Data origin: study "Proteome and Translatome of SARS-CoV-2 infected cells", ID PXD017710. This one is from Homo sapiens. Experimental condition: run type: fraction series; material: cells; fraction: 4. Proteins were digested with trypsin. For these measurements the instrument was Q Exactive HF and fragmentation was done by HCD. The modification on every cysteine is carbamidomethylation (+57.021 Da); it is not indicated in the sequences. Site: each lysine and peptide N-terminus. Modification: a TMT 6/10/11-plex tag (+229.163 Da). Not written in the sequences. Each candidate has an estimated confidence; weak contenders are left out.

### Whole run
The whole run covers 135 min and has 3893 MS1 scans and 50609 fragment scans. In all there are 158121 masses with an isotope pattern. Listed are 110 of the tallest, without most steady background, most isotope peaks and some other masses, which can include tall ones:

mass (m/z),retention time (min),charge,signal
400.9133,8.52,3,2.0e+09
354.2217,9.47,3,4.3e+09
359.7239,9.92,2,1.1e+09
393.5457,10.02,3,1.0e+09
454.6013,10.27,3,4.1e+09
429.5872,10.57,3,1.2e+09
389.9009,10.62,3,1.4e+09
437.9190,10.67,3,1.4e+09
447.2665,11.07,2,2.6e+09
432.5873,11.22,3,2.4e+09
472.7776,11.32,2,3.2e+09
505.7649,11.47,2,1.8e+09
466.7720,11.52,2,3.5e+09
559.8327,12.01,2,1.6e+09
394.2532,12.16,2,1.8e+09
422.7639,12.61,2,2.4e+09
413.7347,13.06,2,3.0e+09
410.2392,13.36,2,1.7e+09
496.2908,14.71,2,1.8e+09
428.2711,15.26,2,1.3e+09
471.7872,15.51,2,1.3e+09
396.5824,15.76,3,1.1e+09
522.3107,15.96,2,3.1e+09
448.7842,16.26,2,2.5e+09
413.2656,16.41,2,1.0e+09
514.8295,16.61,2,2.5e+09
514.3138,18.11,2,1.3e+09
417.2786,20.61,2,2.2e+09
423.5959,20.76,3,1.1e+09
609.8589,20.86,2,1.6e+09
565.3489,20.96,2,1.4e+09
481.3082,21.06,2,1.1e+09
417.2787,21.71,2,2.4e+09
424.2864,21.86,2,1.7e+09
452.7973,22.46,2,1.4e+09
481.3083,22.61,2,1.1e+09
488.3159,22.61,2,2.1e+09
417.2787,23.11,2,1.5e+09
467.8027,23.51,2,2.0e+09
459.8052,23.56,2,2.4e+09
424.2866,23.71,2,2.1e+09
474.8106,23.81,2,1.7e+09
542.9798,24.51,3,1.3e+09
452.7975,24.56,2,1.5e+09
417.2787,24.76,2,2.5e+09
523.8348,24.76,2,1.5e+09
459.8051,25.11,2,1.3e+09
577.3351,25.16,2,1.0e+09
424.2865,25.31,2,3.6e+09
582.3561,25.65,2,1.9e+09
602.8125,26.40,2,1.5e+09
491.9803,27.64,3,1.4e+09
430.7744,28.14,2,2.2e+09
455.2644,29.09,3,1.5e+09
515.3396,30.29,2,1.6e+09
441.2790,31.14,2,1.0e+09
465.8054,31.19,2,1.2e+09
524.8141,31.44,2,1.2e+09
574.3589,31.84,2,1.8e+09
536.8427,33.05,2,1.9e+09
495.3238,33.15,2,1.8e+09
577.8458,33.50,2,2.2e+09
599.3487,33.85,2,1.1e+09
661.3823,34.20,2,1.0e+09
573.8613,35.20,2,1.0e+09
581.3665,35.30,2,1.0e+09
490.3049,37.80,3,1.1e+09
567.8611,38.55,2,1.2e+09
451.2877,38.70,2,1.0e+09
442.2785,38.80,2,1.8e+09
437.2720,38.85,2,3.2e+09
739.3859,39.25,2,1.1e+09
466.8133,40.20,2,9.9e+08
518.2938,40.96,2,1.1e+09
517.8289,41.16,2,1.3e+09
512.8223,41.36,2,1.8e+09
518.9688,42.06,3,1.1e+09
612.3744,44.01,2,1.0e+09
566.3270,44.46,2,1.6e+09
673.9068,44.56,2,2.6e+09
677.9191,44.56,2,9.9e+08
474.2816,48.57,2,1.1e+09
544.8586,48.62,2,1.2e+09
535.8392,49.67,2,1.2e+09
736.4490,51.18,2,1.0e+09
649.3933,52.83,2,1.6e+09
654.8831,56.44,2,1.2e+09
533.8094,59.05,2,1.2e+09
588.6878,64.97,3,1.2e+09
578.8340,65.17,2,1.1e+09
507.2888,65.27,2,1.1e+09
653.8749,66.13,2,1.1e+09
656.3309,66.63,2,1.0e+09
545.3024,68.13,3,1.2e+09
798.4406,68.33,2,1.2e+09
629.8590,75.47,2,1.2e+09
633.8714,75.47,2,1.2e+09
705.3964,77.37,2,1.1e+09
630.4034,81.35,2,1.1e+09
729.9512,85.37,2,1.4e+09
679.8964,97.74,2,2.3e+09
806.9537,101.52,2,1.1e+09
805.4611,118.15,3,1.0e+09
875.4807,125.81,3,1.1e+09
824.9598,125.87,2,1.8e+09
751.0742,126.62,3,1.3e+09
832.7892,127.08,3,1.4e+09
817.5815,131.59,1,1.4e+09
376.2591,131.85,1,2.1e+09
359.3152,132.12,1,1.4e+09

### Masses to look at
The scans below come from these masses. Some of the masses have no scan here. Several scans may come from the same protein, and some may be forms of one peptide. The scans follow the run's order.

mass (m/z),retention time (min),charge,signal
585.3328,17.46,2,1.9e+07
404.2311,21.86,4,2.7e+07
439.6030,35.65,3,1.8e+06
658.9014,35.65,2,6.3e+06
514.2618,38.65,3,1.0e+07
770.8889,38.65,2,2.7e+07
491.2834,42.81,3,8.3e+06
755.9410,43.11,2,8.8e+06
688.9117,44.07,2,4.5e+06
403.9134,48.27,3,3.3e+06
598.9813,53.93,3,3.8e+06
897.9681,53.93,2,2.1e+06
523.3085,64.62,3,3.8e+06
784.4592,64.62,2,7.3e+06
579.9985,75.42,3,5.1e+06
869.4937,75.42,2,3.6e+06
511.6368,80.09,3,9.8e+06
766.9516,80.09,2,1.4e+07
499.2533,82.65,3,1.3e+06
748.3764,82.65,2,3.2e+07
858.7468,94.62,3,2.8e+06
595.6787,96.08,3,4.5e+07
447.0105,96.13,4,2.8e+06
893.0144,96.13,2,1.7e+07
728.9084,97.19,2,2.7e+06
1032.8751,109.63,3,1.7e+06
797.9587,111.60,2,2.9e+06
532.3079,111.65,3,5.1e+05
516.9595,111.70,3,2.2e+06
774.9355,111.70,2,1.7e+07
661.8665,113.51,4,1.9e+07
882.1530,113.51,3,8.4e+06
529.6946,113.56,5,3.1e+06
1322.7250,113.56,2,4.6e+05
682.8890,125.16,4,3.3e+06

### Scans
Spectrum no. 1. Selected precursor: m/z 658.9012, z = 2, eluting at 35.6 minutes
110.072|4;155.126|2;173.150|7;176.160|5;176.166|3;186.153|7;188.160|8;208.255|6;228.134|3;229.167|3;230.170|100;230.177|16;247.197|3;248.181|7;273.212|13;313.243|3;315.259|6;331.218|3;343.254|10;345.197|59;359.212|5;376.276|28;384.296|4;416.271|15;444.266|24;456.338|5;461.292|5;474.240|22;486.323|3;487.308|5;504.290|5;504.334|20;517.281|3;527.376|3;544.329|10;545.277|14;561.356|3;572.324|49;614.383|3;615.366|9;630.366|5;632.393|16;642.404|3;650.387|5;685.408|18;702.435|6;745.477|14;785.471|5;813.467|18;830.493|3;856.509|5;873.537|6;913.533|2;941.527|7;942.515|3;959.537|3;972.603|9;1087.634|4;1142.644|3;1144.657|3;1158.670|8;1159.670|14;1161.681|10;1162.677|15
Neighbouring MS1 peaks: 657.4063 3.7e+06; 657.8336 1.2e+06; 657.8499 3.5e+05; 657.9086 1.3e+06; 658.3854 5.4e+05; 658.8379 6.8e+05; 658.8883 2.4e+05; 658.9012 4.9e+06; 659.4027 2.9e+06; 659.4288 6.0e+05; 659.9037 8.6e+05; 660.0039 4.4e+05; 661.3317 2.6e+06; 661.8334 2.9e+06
Marked peaks: y1 = 376.276, y2 = 504.334, y3 = 632.393, y4 = 745.477, y5 = 873.537, y6 = 972.603, b1 = 345.197, b2 = 444.266, b3 = 572.324, b4 = 685.408, b5 = 813.467, b6 = 941.527, y2-H2O = 486.323, y2-NH3 = 487.308, y3-H2O = 614.383, y3-NH3 = 615.366, y5-NH3 = 856.509, a2 = 416.271, a3 = 544.329, a5 = 785.471, a6 = 913.533, p-NH3^2 = 650.387, VQ internal = 228.134, cleaved tag = 230.170
Top hit: DVQLQQK, confident
From: Golgin subfamily B member 1 (GOLGB1, Q14789)

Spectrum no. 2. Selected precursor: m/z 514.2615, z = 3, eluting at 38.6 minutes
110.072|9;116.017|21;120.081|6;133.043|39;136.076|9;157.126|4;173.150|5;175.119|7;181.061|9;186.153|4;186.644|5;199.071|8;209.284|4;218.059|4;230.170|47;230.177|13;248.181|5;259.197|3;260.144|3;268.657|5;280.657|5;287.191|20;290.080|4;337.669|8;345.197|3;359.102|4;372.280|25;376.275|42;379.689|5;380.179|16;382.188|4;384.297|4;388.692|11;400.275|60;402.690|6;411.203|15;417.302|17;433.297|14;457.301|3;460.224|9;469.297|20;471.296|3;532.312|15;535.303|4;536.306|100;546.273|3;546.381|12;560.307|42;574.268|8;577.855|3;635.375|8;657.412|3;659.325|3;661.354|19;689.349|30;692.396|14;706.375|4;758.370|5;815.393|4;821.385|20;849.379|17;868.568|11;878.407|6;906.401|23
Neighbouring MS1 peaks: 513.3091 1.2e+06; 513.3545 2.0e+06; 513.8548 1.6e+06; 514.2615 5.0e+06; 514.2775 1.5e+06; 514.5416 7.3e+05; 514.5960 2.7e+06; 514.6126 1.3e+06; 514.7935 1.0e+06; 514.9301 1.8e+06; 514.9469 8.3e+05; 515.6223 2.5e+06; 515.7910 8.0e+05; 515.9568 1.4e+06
Marked peaks: y1 = 376.275, y2 = 536.306, y2^2 = 268.657, y3 = 635.375, y4 = 692.396, b1 = 287.191, b2 = 400.275, b3 = 560.307, b4 = 689.349, b5 = 849.379, b6 = 906.401, y2-NH3^2 = 260.144, a1 = 259.197, a2 = 372.280, a3 = 532.312, a4 = 661.354, a5 = 821.385, a6 = 878.407, CG internal = 218.059, CE internal = 290.080, imm C(cam) = 133.043, cleaved tag = 230.170
Top hit: GICECGVCK, confident
From: Integrin beta-1 (ITGB1, P05556)

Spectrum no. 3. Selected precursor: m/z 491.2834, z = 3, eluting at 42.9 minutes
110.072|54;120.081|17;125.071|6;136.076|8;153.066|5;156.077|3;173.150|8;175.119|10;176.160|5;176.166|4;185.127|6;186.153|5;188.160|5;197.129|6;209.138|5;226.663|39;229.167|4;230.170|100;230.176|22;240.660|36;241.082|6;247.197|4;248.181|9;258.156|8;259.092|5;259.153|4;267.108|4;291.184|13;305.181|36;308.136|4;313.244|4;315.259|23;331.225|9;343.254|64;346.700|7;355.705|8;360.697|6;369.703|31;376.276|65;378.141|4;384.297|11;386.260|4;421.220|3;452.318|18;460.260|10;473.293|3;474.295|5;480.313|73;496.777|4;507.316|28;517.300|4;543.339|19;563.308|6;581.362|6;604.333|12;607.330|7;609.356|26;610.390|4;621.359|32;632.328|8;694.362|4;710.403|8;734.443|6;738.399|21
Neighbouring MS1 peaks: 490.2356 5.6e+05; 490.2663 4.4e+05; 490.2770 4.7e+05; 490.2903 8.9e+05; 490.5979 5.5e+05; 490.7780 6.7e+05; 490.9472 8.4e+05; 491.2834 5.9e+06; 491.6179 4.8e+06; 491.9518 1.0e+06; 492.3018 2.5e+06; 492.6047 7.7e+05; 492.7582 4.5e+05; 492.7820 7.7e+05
Marked peaks: y1 = 376.276, y2 = 507.316, y3 = 621.359, y4 = 734.443, b1 = 343.254, b2 = 480.313, b2^2 = 240.660, b3 = 609.356, b3^2 = 305.181, b4 = 738.399, b4^2 = 369.703, y3-NH3 = 604.333, b4-H2O^2 = 360.697, a1 = 315.259, a2 = 452.318, a3 = 581.362, a4 = 710.403, EE-H2O internal = 241.082, EE internal = 259.092, HE internal = 267.108, imm H = 110.072, cleaved tag = 230.170
Top hit: LHEEINMK, confident
From: Golgin subfamily B member 1 (GOLGB1, Q14789)

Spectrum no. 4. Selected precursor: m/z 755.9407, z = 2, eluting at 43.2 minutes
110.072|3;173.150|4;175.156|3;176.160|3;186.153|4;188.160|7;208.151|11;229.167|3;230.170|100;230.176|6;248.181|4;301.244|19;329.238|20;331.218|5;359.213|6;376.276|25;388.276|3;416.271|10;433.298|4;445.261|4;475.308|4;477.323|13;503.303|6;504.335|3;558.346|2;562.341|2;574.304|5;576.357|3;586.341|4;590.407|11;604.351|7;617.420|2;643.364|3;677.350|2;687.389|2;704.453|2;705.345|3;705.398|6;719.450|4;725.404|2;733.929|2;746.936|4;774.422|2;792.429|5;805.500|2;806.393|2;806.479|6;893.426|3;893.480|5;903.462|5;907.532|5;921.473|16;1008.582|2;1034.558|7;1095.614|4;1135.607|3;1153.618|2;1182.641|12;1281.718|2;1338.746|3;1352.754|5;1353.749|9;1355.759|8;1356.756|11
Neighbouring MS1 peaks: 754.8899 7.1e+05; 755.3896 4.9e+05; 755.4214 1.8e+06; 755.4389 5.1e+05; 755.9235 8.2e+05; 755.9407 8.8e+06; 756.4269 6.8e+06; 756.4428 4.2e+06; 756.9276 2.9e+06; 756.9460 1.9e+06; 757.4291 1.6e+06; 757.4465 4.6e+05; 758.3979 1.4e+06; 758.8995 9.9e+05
Marked peaks: y1 = 376.276, y2 = 477.323, y3 = 590.407, y4 = 719.450, y5 = 806.479, y6 = 907.532, y7 = 1008.582, y8 = 1095.614, y9 = 1182.641, b1 = 329.238, b2 = 416.271, b3 = 503.303, b4 = 604.351, b5 = 705.398, b6 = 792.429, b7 = 921.473, b8 = 1034.558, b9 = 1135.607, y6-H2O^2 = 445.261, b4-H2O = 586.341, b5-H2O = 687.389, b6-H2O = 774.422, b7-H2O = 903.462, a1 = 301.244, a2 = 388.276, a3 = 475.308, a4 = 576.357, a7 = 893.480, p-H2O^2 = 746.936, cleaved tag = 230.170
Top hit: VSSTTSELTK, confident
From: Golgin subfamily B member 1 (GOLGB1, Q14789)

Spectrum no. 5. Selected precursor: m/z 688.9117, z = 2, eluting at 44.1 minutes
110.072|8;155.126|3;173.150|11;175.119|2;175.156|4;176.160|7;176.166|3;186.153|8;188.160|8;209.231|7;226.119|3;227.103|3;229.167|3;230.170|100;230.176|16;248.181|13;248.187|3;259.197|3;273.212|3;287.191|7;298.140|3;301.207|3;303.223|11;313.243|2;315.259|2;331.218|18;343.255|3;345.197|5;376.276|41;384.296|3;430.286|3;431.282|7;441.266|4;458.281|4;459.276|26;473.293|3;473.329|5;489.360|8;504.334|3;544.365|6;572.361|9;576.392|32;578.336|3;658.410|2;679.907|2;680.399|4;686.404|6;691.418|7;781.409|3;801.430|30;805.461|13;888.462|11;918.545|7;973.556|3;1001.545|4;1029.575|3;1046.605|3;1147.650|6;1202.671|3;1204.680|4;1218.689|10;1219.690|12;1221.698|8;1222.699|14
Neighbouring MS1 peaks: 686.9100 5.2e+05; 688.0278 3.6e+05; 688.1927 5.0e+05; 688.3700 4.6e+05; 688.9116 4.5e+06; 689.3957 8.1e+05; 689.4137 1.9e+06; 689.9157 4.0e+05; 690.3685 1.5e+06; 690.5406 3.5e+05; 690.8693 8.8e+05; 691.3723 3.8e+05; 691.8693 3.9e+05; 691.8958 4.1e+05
Marked peaks: y1 = 376.276, y2 = 489.360, y3 = 576.392, y4 = 691.418, y5 = 805.461, y6 = 918.545, y7 = 1046.605, b1 = 331.218, b2 = 459.276, b3 = 572.361, b4 = 686.404, b5 = 801.430, b6 = 888.462, b7 = 1001.545, y7-NH3 = 1029.575, b2-H2O = 441.266, a1 = 303.223, a2 = 431.282, a3 = 544.365, a4 = 658.410, a7 = 973.556, p-H2O^2 = 679.907, p-NH3^2 = 680.399, cleaved tag = 230.170
Top hit: TQLNDSLK, confident
From: Golgin subfamily B member 1 (GOLGB1, Q14789)

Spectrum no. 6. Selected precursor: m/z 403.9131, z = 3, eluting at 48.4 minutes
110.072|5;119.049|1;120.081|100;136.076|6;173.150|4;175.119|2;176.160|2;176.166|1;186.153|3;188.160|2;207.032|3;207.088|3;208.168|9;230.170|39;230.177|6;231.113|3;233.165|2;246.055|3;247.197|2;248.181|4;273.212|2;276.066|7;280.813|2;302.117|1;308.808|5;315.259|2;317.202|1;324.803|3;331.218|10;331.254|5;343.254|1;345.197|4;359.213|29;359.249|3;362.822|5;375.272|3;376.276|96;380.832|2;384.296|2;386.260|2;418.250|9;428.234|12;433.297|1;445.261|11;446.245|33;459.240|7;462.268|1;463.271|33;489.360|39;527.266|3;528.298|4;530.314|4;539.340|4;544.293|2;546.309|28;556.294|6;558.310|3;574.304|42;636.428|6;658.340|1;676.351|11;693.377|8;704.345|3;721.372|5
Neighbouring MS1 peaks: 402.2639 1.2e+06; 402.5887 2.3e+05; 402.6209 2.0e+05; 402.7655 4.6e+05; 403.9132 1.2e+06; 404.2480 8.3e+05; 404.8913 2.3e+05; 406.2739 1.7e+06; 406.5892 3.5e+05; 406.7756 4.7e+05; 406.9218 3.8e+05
Marked peaks: y1 = 376.276, y2 = 489.360, y3 = 636.428, b3 = 445.261, b4 = 574.304, b5 = 721.372, y1-NH3 = 359.249, b4-H2O = 556.294, a4 = 546.309, a5 = 693.377, imm F = 120.081, cleaved tag = 230.170
Top hit: GTGEFIK, probable
From: Chloride channel CLIC-like protein 1 (CLCC1, Q96S66)

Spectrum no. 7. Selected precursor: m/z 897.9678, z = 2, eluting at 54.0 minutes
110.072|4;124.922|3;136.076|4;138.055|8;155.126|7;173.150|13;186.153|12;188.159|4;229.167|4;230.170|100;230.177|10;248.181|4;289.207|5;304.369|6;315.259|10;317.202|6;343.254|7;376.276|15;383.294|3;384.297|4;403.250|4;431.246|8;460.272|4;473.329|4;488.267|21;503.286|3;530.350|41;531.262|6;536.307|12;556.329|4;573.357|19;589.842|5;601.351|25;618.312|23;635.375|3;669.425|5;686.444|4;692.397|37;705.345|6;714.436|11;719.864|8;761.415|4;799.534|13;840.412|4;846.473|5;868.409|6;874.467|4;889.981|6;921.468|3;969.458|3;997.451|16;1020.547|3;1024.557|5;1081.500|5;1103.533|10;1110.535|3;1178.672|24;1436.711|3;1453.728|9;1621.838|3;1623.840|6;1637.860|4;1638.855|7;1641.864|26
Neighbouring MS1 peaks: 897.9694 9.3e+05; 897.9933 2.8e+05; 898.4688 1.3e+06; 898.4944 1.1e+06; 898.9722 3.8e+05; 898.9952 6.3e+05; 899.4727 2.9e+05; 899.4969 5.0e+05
Marked peaks: y1 = 376.276, y2 = 536.307, y3 = 635.375, y4 = 692.397, y7 = 921.468, y8 = 1081.500, b1 = 317.202, b2 = 431.246, b3 = 488.267, b4 = 601.351, b5 = 714.436, b6 = 874.467, b9 = 1103.533, a1 = 289.207, a2 = 403.250, a3 = 460.272, a4 = 573.357, a5 = 686.444, a6 = 846.473, cleaved tag = 230.170
Top hit: SNGLICGGN(deam)GVCK, confident
From: Integrin beta-1 (ITGB1, P05556)

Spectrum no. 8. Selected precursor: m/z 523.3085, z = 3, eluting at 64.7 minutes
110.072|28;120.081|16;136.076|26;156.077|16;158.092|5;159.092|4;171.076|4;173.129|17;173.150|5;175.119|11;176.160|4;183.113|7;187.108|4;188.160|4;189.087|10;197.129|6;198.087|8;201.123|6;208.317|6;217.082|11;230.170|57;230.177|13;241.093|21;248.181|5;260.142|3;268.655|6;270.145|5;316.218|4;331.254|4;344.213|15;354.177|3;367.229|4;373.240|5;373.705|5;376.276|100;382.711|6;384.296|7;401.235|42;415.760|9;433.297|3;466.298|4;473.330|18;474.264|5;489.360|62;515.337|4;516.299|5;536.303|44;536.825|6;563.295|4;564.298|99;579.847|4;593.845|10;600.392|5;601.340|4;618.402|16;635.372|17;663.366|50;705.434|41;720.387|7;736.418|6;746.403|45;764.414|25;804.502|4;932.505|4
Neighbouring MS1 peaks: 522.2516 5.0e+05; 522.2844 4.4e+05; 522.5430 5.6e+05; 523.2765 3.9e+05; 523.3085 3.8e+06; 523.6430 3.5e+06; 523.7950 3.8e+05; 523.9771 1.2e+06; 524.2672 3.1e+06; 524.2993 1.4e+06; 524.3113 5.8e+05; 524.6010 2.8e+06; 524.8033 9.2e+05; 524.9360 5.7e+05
Marked peaks: y1 = 376.276, y2 = 489.360, y3 = 618.402, y4 = 705.434, y5 = 804.502, b1 = 344.213, b2 = 401.235, b3 = 564.298, b4 = 663.366, b5 = 764.414, y3-H2O = 600.392, b5-H2O = 746.403, b7-H2O = 932.505, a1 = 316.218, a2 = 373.240, a3 = 536.303, a4 = 635.372, a5 = 736.418, VT-CO internal = 173.129, VT-H2O internal = 183.113, VS internal = 187.108, SE-CO internal = 189.087, VT internal = 201.123, SE internal = 217.082, imm Y = 136.076, cleaved tag = 230.170
Top hit: NGYVTVSEIK, confident
From: Vacuolar-sorting protein SNF8 (SNF8, Q96H20)

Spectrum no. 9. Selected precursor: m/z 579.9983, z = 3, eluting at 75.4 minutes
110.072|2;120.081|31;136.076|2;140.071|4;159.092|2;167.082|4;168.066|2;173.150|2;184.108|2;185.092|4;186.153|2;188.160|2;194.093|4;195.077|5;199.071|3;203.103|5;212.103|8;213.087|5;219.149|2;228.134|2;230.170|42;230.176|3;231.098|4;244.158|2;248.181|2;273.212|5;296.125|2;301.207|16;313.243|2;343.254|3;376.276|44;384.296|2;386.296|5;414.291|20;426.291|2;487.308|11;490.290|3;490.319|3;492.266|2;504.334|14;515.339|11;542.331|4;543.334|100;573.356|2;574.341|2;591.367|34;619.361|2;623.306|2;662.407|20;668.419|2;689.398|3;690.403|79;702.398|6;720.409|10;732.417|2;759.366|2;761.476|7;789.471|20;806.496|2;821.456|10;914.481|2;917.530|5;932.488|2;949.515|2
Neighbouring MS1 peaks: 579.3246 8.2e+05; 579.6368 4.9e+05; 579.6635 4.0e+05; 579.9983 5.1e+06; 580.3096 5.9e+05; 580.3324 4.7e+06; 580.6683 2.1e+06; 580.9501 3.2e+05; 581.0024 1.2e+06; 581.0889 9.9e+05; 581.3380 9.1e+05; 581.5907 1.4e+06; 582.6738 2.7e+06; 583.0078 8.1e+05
Marked peaks: y1 = 376.276, y2 = 504.334, y3 = 591.367, y4 = 720.409, y5 = 821.456, y6 = 949.515, b1 = 301.207, b2 = 414.291, b3 = 543.334, b4 = 690.403, b5 = 789.471, b6 = 917.530, y2-NH3 = 487.308, y2-NH3^2 = 244.158, y3-H2O = 573.356, y3-NH3 = 574.341, y4-H2O = 702.398, y6-NH3 = 932.488, a1 = 273.212, a2 = 386.296, a3 = 515.339, a4 = 662.407, a5 = 761.476, TE-CO internal = 203.103, TE-H2O internal = 213.087, VQ internal = 228.134, TE internal = 231.098, imm F = 120.081, cleaved tag = 230.170
Top hit: ALEFVQTESQK, confident
From: Golgin subfamily B member 1 (GOLGB1, Q14789)

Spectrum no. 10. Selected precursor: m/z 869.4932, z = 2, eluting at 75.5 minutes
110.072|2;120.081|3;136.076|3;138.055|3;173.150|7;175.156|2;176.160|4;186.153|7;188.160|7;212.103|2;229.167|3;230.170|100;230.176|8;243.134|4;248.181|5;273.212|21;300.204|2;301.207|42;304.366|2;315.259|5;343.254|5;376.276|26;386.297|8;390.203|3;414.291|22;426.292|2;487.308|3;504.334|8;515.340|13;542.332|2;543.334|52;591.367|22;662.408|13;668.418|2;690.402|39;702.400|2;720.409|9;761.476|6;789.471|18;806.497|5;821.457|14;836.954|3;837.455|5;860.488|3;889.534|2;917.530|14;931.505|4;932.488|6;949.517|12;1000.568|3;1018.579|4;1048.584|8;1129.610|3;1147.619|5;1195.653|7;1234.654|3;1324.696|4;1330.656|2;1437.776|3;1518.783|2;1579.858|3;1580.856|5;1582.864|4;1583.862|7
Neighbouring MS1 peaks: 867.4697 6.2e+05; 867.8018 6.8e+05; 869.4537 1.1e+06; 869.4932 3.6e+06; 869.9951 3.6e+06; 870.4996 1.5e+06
The same neutral mass as scan 9, in a different charge state and at about the same time. Recurring here: scan 9's b5, b6, y1, y2, y3, y4, y5 and y6.
Marked peaks: y1 = 376.276, y2 = 504.334, y3 = 591.367, y4 = 720.409, y5 = 821.457, y6 = 949.517, y7 = 1048.584, y8 = 1195.653, y9 = 1324.696, y10 = 1437.776, b1 = 301.207, b2 = 414.291, b3 = 543.334, b4 = 690.402, b5 = 789.471, b6 = 917.530, b7 = 1018.579, b8 = 1147.619, b9 = 1234.654, y2-NH3 = 487.308, y4-H2O = 702.400, y6-H2O = 931.505, y6-NH3 = 932.488, b7-H2O = 1000.568, b8-H2O = 1129.610, a1 = 273.212, a2 = 386.297, a3 = 515.340, a4 = 662.408, a5 = 761.476, a6 = 889.534, p-H2O^2 = 860.488, LE internal = 243.134, LEF internal = 390.203, imm F = 120.081, cleaved tag = 230.170
Top hit: ALEFVQTESQK, confident
From: Golgin subfamily B member 1 (GOLGB1, Q14789)

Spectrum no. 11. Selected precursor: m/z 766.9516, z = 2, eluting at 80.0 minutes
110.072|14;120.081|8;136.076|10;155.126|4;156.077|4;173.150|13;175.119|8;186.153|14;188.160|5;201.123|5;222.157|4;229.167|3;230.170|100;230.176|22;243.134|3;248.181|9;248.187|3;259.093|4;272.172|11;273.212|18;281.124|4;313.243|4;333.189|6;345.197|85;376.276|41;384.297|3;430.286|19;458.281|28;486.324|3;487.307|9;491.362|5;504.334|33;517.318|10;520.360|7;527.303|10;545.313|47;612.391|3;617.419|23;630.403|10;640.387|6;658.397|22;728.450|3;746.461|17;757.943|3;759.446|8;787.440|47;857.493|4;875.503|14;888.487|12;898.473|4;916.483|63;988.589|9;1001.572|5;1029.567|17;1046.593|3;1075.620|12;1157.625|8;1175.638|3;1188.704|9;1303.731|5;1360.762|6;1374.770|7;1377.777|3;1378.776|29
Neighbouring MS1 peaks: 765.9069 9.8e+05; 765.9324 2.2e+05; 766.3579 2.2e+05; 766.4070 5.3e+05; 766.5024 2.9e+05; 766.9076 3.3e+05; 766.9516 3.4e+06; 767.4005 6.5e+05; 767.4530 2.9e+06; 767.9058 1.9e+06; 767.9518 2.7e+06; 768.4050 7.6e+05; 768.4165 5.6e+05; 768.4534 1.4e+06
Marked peaks: y1 = 376.276, y2 = 504.334, y3 = 617.419, y4 = 746.461, y5 = 875.503, y6 = 988.589, y7 = 1075.620, y8 = 1188.704, b1 = 345.197, b2 = 458.281, b3 = 545.313, b4 = 658.397, b5 = 787.440, b6 = 916.483, b7 = 1029.567, b8 = 1157.625, y2-H2O = 486.324, y2-NH3 = 487.307, y4-H2O = 728.450, y5-H2O = 857.493, b3-H2O = 527.303, b4-H2O = 640.387, b6-H2O = 898.473, a2 = 430.286, a3 = 517.318, a4 = 630.403, a5 = 759.446, a6 = 888.487, a7 = 1001.572, p-H2O^2 = 757.943, LS internal = 201.123, LE internal = 243.134, EE internal = 259.093, cleaved tag = 230.170
Top hit: DLSLEEIQK, confident
From: Stathmin (STMN1, P16949) (or a close relative)

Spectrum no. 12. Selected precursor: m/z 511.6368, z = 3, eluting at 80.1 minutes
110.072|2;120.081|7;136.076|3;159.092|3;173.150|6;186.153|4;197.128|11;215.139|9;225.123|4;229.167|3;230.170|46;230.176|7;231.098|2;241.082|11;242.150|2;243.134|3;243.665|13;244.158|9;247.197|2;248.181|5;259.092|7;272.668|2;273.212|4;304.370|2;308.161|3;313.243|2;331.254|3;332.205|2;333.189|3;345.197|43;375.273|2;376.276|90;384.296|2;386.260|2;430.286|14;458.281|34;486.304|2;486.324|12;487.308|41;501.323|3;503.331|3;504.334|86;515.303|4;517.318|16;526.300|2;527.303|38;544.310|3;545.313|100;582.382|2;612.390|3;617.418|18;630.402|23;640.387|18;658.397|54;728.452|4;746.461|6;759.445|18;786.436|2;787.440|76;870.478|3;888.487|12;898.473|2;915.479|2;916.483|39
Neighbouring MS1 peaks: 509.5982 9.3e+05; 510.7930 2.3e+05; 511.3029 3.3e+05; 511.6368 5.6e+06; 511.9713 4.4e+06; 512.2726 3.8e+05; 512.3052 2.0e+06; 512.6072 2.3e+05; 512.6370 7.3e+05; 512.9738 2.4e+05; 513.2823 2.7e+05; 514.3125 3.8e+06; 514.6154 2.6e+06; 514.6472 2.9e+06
Same neutral mass as scan 11, in a different charge state and at about the same time. Shared peaks include that scan's b3, b4, b5, b6, y1, y2, y3 and y4.
Marked peaks: y1 = 376.276, y2 = 504.334, y3 = 617.418, y4 = 746.461, b1 = 345.197, b2 = 458.281, b3 = 545.313, b4 = 658.397, b5 = 787.440, b6 = 916.483, y2-H2O = 486.324, y2-NH3 = 487.308, y2-NH3^2 = 244.158, y4-H2O = 728.452, b3-H2O = 527.303, b4-H2O = 640.387, b6-H2O = 898.473, a2 = 430.286, a3 = 517.318, a4 = 630.402, a5 = 759.445, a6 = 888.487, LE-CO internal = 215.139, LE-H2O internal = 225.123, EE-CO internal = 231.098, EE-H2O internal = 241.082, IQ internal = 242.150, LE internal = 243.134, EE internal = 259.092, cleaved tag = 230.170
Top hit: DLSLEEIQK, confident
From: Stathmin (STMN1, P16949) (or a close relative)

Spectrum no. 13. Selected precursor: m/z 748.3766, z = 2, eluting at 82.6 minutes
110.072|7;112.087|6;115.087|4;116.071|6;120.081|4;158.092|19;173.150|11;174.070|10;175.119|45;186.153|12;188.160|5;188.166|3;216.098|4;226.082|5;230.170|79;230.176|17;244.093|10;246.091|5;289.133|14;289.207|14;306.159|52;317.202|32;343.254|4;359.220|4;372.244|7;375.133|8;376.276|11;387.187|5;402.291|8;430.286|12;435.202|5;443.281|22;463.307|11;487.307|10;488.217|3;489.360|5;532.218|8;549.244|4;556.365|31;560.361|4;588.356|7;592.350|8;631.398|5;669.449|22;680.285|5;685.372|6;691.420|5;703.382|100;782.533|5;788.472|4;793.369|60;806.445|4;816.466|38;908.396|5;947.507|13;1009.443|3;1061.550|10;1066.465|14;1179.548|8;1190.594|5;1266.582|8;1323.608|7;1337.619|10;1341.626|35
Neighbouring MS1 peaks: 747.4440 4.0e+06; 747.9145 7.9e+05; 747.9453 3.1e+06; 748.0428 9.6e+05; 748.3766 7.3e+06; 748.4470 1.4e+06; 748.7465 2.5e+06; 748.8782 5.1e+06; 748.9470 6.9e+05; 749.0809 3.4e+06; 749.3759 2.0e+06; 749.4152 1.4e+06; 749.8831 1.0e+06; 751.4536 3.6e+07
Marked peaks: y1 = 175.119, y2 = 306.159, y3 = 435.202, y4 = 549.244, y5 = 680.285, y6 = 793.369, y7 = 908.396, y8 = 1009.443, y9 = 1066.465, y10 = 1179.548, b1 = 317.202, b2 = 430.286, b3 = 487.307, b4 = 588.356, b5 = 703.382, b6 = 816.466, b7 = 947.507, b8 = 1061.550, b9 = 1190.594, y1-NH3 = 158.092, y2-NH3 = 289.133, y4-NH3 = 532.218, b5-H2O = 685.372, a1 = 289.207, a2 = 402.291, a4 = 560.361, a6 = 788.472, NE-CO internal = 216.098, NE-H2O internal = 226.082, NE internal = 244.093, MN internal = 246.091, MNE internal = 375.133, LGTD internal = 387.187, LMNE internal = 488.217, imm R-NH3 = 112.087, cleaved tag = 230.170
Top hit: SLGTDLMNEMR, confident
From: Integrin beta-1 (ITGB1, P05556)

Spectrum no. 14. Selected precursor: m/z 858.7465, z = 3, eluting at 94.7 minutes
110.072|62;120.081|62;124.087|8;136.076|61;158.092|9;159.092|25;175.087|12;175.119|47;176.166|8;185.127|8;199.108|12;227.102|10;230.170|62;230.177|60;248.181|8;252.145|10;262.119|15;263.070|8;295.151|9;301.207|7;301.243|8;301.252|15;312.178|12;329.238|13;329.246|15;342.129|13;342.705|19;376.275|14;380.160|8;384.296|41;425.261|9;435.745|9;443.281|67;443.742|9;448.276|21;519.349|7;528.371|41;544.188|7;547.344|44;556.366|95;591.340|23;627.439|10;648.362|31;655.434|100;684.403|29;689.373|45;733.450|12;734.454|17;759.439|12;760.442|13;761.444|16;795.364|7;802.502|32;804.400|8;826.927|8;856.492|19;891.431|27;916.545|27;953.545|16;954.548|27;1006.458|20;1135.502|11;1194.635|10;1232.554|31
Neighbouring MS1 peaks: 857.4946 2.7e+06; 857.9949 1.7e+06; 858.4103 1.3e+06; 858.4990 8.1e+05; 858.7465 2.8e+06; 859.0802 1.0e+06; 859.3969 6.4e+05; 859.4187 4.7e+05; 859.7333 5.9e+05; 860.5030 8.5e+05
Marked peaks: -
Top hit: no reliable match

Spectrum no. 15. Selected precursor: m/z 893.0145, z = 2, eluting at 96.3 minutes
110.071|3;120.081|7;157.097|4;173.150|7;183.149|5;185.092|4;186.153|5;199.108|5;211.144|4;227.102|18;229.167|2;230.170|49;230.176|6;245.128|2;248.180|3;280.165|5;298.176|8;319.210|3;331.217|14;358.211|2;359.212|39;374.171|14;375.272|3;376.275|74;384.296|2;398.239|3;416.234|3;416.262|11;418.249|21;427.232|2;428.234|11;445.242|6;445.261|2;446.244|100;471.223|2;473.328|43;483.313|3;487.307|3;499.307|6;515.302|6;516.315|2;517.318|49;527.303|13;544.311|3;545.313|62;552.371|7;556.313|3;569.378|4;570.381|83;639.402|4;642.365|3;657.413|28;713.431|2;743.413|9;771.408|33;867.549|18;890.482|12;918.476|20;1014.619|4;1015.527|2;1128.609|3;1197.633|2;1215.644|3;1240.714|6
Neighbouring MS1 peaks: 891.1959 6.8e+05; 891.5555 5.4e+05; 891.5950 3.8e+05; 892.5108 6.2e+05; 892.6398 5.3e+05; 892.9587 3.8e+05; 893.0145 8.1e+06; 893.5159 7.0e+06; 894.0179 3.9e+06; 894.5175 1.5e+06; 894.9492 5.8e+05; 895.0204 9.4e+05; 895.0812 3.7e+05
Marked peaks: y1 = 376.275, y2 = 473.328, y3 = 570.381, y4 = 657.413, y6 = 867.549, y7 = 1014.619, y9 = 1240.714, b1 = 359.212, b2 = 446.244, b3 = 545.313, b4 = 642.365, b5 = 771.408, b6 = 918.476, b7 = 1015.527, b8 = 1128.609, b9 = 1215.644, y3-H2O = 552.371, y4-H2O = 639.402, b2-H2O = 428.234, b3-H2O = 527.303, b9-H2O = 1197.633, a1 = 331.217, a2 = 418.249, a3 = 517.318, a5 = 743.413, a6 = 890.482, SP-CO internal = 157.097, PL-CO internal = 183.149, SP internal = 185.092, PE-CO internal = 199.108, PL internal = 211.144, PE internal = 227.102, FP internal = 245.128, PLS-H2O internal = 280.165, PLS internal = 298.176, FPL internal = 358.211, PEF internal = 374.171, FPLS internal = 445.242, PEFP internal = 471.223, imm F = 120.081, cleaved tag = 230.170
Top hit: ESVPEFPLSPPK, confident
From: Stathmin (STMN1, P16949)

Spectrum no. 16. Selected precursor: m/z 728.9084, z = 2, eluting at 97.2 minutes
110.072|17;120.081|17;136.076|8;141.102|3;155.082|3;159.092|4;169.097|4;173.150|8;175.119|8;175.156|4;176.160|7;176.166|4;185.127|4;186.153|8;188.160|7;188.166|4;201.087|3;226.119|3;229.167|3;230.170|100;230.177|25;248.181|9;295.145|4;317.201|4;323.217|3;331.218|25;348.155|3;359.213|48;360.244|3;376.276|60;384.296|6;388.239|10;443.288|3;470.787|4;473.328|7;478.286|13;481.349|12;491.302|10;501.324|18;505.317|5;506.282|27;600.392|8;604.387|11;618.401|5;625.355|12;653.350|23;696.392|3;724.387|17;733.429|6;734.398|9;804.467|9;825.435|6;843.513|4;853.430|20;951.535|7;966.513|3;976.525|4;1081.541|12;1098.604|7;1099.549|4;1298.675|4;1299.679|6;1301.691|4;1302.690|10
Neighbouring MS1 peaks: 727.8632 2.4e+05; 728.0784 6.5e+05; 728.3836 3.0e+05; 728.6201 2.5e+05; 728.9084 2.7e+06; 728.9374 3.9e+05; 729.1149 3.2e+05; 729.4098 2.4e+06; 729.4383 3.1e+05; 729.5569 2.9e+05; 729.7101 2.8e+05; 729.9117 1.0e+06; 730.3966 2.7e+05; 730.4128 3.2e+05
Marked peaks: y1 = 376.276, y2 = 491.302, y3 = 604.387, y4 = 733.429, y5 = 804.467, y6 = 951.535, y7 = 1098.604, b1 = 359.213, b2 = 506.282, b3 = 653.350, b4 = 724.387, b5 = 853.430, b6 = 966.513, b7 = 1081.541, a1 = 331.218, a2 = 478.286, a3 = 625.355, a4 = 696.392, a5 = 825.435, AE internal = 201.087, FF internal = 295.145, FAE internal = 348.155, imm F = 120.081, cleaved tag = 230.170
Top hit: EFFAELDK, confident
From: AF4/FMR2 family member 4 (AFF4, Q9UHB7)

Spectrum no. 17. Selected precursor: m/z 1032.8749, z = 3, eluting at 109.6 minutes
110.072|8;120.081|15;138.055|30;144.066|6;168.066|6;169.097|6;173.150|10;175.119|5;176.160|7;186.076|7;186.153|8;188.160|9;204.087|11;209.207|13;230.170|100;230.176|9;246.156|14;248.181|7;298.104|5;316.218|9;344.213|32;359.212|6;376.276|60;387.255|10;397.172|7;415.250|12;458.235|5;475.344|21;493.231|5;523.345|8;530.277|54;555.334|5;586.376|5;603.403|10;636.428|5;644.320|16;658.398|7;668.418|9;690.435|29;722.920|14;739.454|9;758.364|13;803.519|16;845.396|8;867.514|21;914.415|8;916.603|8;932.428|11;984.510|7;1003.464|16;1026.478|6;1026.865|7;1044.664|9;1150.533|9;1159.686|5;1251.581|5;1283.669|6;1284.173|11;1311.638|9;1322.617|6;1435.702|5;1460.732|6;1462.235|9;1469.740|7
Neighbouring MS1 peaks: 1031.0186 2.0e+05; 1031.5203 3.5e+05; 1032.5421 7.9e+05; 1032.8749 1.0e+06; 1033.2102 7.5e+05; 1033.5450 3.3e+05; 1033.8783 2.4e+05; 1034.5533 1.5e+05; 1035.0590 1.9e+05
Marked peaks: y1 = 376.276, y2 = 475.344, y3 = 603.403, y4 = 690.435, y5 = 803.519, y6 = 916.603, y7 = 1044.664, y8 = 1159.686, y9^2 = 658.398, y10^2 = 722.920, y21^2 = 1283.669, b1 = 344.213, b2 = 415.250, b3 = 530.277, b4 = 644.320, b5 = 758.364, b6 = 845.396, b7 = 932.428, b8 = 1003.464, b9 = 1150.533, b10 = 1251.581, b11 = 1322.617, b12 = 1435.702, b17^2 = 1026.478, y3-NH3 = 586.376, b7-H2O = 914.415, a1 = 316.218, a2 = 387.255, p-NH3^3 = 1026.865, imm F = 120.081, cleaved tag = 230.170, y21^2+i = 1284.173
Top hit: NADNNSSAFTALSEERDQLLSQVK selected as M+1, confident
From: Golgin subfamily B member 1 (GOLGB1, Q14789)

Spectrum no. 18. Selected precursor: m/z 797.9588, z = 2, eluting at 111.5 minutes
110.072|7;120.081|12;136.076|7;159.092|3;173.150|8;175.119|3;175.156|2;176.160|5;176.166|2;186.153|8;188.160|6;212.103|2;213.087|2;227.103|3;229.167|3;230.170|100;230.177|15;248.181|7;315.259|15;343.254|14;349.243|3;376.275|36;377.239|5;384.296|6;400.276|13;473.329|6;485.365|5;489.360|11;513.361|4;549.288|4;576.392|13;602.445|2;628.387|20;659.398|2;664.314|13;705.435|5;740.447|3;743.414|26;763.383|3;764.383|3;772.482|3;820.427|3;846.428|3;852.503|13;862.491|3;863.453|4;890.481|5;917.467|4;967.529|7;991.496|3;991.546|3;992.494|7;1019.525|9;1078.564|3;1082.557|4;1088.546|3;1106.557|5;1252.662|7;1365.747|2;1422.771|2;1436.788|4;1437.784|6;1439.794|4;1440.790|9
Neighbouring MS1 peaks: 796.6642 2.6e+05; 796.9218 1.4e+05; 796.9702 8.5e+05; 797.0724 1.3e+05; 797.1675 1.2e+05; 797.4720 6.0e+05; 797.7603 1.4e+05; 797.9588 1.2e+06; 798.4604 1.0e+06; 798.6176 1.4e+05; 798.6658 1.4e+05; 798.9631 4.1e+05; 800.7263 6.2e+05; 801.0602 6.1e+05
Marked peaks: y1 = 376.275, y2 = 489.360, y3 = 576.392, y4 = 705.435, y5 = 852.503, y6 = 967.529, y7 = 1082.557, y9 = 1252.662, b1 = 343.254, b2 = 400.276, b3 = 513.361, b4 = 628.387, b5 = 743.414, b6 = 890.481, b7 = 1019.525, b8 = 1106.557, b8-H2O = 1088.546, a1 = 315.259, a3 = 485.365, a6 = 862.491, a8 = 1078.564, imm F = 120.081, cleaved tag = 230.170
Top hit: LGLDDFESLK, confident
From: Serine/threonine-protein kinase 38-like (STK38L, Q9Y2H1)

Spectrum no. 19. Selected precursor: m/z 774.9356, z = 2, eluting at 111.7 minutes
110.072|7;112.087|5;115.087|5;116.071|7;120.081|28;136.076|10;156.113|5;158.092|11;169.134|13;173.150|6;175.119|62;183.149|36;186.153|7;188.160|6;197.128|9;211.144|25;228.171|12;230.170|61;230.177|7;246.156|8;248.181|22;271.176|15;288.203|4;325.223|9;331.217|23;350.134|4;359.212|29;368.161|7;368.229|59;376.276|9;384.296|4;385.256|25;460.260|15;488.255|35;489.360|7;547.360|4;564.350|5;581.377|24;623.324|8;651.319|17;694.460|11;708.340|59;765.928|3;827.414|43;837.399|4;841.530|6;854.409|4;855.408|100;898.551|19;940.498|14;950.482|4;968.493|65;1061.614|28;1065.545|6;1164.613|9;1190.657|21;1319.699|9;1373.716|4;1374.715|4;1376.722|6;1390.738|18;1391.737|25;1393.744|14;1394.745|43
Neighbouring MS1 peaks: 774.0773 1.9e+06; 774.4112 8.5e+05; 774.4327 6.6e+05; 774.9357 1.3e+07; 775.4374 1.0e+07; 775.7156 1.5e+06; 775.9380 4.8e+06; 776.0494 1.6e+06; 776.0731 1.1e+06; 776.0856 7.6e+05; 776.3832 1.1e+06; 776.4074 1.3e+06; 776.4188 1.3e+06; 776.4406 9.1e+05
Marked peaks: y1 = 175.119, y2 = 288.203, y3 = 385.256, y5 = 581.377, y6 = 694.460, y7 = 841.530, y8 = 898.551, y9 = 1061.614, y10 = 1190.657, b1 = 359.212, b2 = 488.255, b3 = 651.319, b4 = 708.340, b5 = 855.408, b6 = 968.493, b7 = 1065.545, b8 = 1164.613, y1-NH3 = 158.092, y2-NH3 = 271.176, y3-NH3 = 368.229, y5-NH3 = 564.350, b5-H2O = 837.399, b6-H2O = 950.482, a1 = 331.217, a2 = 460.260, a3 = 623.324, a5 = 827.414, a6 = 940.498, p-H2O^2 = 765.928, PV-CO internal = 169.134, LP-CO internal = 183.149, PV internal = 197.128, LP internal = 211.144, EYG internal = 350.134, YGF internal = 368.161, imm R-NH3 = 112.087, imm F = 120.081, imm Y = 136.076, cleaved tag = 230.170
Top hit: EEYGFLPVPLR, confident
From: Procollagen galactosyltransferase 1 (COLGALT1, Q8NBJ5)

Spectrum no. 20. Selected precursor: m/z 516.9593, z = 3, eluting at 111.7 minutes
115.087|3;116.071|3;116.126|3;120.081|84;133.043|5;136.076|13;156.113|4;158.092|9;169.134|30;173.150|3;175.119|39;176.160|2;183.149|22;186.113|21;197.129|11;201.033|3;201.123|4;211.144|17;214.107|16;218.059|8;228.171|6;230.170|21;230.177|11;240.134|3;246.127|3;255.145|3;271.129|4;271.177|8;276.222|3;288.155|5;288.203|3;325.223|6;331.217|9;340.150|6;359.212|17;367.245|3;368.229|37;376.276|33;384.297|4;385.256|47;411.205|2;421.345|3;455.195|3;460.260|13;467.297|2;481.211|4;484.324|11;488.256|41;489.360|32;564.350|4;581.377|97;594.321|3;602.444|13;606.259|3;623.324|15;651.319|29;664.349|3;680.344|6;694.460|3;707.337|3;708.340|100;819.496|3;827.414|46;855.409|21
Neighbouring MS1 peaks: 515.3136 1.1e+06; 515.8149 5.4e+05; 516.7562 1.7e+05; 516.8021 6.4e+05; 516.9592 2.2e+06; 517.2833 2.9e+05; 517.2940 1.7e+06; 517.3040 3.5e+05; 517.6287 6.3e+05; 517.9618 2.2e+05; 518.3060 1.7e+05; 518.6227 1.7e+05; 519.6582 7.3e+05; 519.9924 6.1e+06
The same neutral mass as scan 19, in a different charge state and at about the same time. Recurring here: scan 19's b3, b4, b5, y1, y2, y3, y5 and y6.
Marked peaks: y1 = 175.119, y2 = 288.203, y3 = 385.256, y4 = 484.324, y5 = 581.377, y6 = 694.460, b1 = 359.212, b2 = 488.256, b3 = 651.319, b4 = 708.340, b5 = 855.409, y1-NH3 = 158.092, y2-NH3 = 271.177, y3-H2O = 367.245, y3-NH3 = 368.229, y4-NH3 = 467.297, y5-NH3 = 564.350, a1 = 331.217, a2 = 460.260, a3 = 623.324, a4 = 680.344, a5 = 827.414, PV-CO internal = 169.134, LP-CO internal = 183.149, PV internal = 197.129, LP internal = 211.144, imm F = 120.081, imm Y = 136.076, cleaved tag = 230.170
Top hit: EEYGFLPVPLR, confident
From: Procollagen galactosyltransferase 1 (COLGALT1, Q8NBJ5)

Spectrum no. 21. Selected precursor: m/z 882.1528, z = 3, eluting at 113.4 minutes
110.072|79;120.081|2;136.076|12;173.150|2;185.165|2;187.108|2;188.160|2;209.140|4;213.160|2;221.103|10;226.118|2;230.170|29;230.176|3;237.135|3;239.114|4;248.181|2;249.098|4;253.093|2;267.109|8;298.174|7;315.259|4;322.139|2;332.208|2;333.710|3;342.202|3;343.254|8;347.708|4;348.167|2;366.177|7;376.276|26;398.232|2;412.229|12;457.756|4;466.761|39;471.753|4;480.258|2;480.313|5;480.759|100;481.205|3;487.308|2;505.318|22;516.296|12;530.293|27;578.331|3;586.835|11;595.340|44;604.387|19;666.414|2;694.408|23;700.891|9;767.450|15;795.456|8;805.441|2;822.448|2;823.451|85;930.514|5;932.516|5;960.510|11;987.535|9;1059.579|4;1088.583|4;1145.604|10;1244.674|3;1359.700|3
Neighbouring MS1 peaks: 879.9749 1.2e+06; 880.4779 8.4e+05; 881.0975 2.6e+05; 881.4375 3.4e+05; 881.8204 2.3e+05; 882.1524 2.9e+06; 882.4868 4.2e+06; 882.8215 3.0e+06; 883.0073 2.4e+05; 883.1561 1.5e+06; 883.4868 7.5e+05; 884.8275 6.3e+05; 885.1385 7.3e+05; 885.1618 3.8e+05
Marked peaks: y1 = 376.276, y2 = 505.318, y3 = 604.387, y4 = 767.450, y5 = 930.514, y6 = 987.535, y7 = 1088.583, y8 = 1145.604, y9 = 1244.674, y10 = 1359.700, b1 = 343.254, b2 = 480.313, b3 = 595.340, b3^2 = 298.174, b4 = 694.408, b4^2 = 347.708, b5 = 823.451, b5^2 = 412.229, b6 = 960.510, b6^2 = 480.759, b7 = 1059.579, b7^2 = 530.293, b8^2 = 586.835, b10^2 = 700.891, y2-H2O = 487.308, b5-H2O = 805.441, b6-H2O^2 = 471.753, a1 = 315.259, a4 = 666.414, a5 = 795.456, a6 = 932.516, VL-CO internal = 185.165, HV-CO internal = 209.140, VL internal = 213.160, HV internal = 237.135, EH-CO internal = 239.114, EH-H2O internal = 249.098, HD internal = 253.093, EH internal = 267.109, TGY internal = 322.139, LID internal = 342.202, VEH-H2O internal = 348.167, VEH internal = 366.177, HDVE internal = 481.205, imm H = 110.072, imm Y = 136.076, cleaved tag = 230.170
Top hit: LHDVEHVLIDVGTGYYVEK, confident
From: Prefoldin subunit 5 (PFDN5, Q99471)

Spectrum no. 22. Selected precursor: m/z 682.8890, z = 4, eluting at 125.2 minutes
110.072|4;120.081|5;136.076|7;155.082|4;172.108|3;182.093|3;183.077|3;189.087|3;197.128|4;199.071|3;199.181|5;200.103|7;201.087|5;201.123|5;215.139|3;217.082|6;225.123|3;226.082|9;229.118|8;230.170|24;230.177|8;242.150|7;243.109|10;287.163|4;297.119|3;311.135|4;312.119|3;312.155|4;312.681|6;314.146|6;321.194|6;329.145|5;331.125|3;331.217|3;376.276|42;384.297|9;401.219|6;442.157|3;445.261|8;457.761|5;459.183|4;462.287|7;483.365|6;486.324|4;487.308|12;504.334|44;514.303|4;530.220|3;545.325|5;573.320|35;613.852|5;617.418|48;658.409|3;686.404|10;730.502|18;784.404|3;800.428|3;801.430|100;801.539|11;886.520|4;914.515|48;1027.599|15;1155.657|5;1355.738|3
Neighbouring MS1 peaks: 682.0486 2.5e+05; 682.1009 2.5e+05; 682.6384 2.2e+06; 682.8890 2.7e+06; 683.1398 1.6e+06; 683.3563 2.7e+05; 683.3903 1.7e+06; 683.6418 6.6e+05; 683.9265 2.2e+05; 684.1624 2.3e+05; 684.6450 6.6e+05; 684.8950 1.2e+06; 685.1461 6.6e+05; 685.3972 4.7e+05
Marked peaks: y1 = 376.276, y2 = 504.334, y3 = 617.418, y4 = 730.502, y5 = 801.539, b1 = 331.217, b2 = 445.261, b3 = 573.320, b4 = 686.404, b5 = 801.430, b6 = 914.515, b7 = 1027.599, b8 = 1155.657, b10 = 1355.738, y2-H2O = 486.324, y2-NH3 = 487.308, b5-NH3 = 784.404, a3 = 545.325, a4 = 658.409, a6 = 886.520, QA-CO internal = 172.108, AE-H2O internal = 183.077, SE-CO internal = 189.087, SE-H2O internal = 199.071, QA internal = 200.103, AE internal = 201.087, IS internal = 201.123, SE internal = 217.082, ID internal = 229.118, QI internal = 242.150, NQ internal = 243.109, QAE-H2O internal = 311.135, NQA internal = 314.146, QAE internal = 329.145, SEN internal = 331.125, SENQ internal = 459.183, cleaved tag = 230.170
Top hit: TNQIDLLQAEISENQAIIQK selected as M+1, confident
From: Golgin subfamily B member 1 (GOLGB1, Q14789)

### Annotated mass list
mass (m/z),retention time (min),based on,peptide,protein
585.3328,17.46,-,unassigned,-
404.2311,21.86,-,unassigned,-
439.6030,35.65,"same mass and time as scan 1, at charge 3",DVQLQQK,GOLGB1
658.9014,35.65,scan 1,DVQLQQK,GOLGB1
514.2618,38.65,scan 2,GICECGVCK,ITGB1
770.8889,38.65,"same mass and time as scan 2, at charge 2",GICECGVCK,ITGB1
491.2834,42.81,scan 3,LHEEINMK,GOLGB1
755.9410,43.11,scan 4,VSSTTSELTK,GOLGB1
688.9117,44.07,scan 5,TQLNDSLK,GOLGB1
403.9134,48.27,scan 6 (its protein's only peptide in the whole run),GTGEFIK,CLCC1 (rests on one peptide)
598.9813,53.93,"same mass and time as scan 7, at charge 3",SNGLICGGN(deam)GVCK,ITGB1
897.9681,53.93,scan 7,SNGLICGGN(deam)GVCK,ITGB1
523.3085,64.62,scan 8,NGYVTVSEIK,SNF8
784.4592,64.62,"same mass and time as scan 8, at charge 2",NGYVTVSEIK,SNF8
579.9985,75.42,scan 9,ALEFVQTESQK,GOLGB1
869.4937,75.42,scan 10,ALEFVQTESQK,GOLGB1
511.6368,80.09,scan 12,DLSLEEIQK,STMN1 (or a close relative)
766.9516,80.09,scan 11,DLSLEEIQK,STMN1 (or a close relative)
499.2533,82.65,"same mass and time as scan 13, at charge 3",SLGTDLMNEMR,ITGB1
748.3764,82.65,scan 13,SLGTDLMNEMR,ITGB1
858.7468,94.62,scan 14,unassigned,-
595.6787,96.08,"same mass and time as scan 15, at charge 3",ESVPEFPLSPPK,STMN1
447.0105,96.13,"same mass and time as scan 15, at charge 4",ESVPEFPLSPPK,STMN1
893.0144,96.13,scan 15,ESVPEFPLSPPK,STMN1
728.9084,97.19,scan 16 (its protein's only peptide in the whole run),EFFAELDK,AFF4 (rests on one peptide)
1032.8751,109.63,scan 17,NADNNSSAFTALSEERDQLLSQVK selected as M+1,GOLGB1
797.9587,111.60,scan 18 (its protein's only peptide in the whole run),LGLDDFESLK,STK38L (rests on one peptide)
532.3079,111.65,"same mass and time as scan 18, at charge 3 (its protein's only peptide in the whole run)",LGLDDFESLK,STK38L (rests on one peptide)
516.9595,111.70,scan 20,EEYGFLPVPLR,COLGALT1
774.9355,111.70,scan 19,EEYGFLPVPLR,COLGALT1
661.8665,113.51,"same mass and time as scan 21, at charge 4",LHDVEHVLIDVGTGYYVEK,PFDN5
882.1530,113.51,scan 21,LHDVEHVLIDVGTGYYVEK,PFDN5
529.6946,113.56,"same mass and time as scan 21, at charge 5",LHDVEHVLIDVGTGYYVEK,PFDN5
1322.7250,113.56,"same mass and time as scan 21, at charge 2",LHDVEHVLIDVGTGYYVEK,PFDN5
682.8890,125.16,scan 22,TNQIDLLQAEISENQAIIQK selected as M+1,GOLGB1

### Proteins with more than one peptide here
- Scans 1, 3, 4, 5, 9, 10, 17 and 22: 7 peptides of Golgin subfamily B member 1 (GOLGB1, Q14789). These scans cover residues 72-78, 731-754, 1105-1124, 1325-1334, 2044-2054, 2373-2380 and 3032-3039 of its 3259 residues.
- Scans 2, 7 and 13: 3 peptides of Integrin beta-1 (ITGB1, P05556). These scans cover residues 164-174, 563-575 and 611-619 of its 798 residues.
- Scans 11, 12 and 15: 2 peptides of Stathmin (STMN1, P16949). These scans cover residues 30-41 and 44-52 of its 149 residues. 1 of the peptides could also come from a close relative.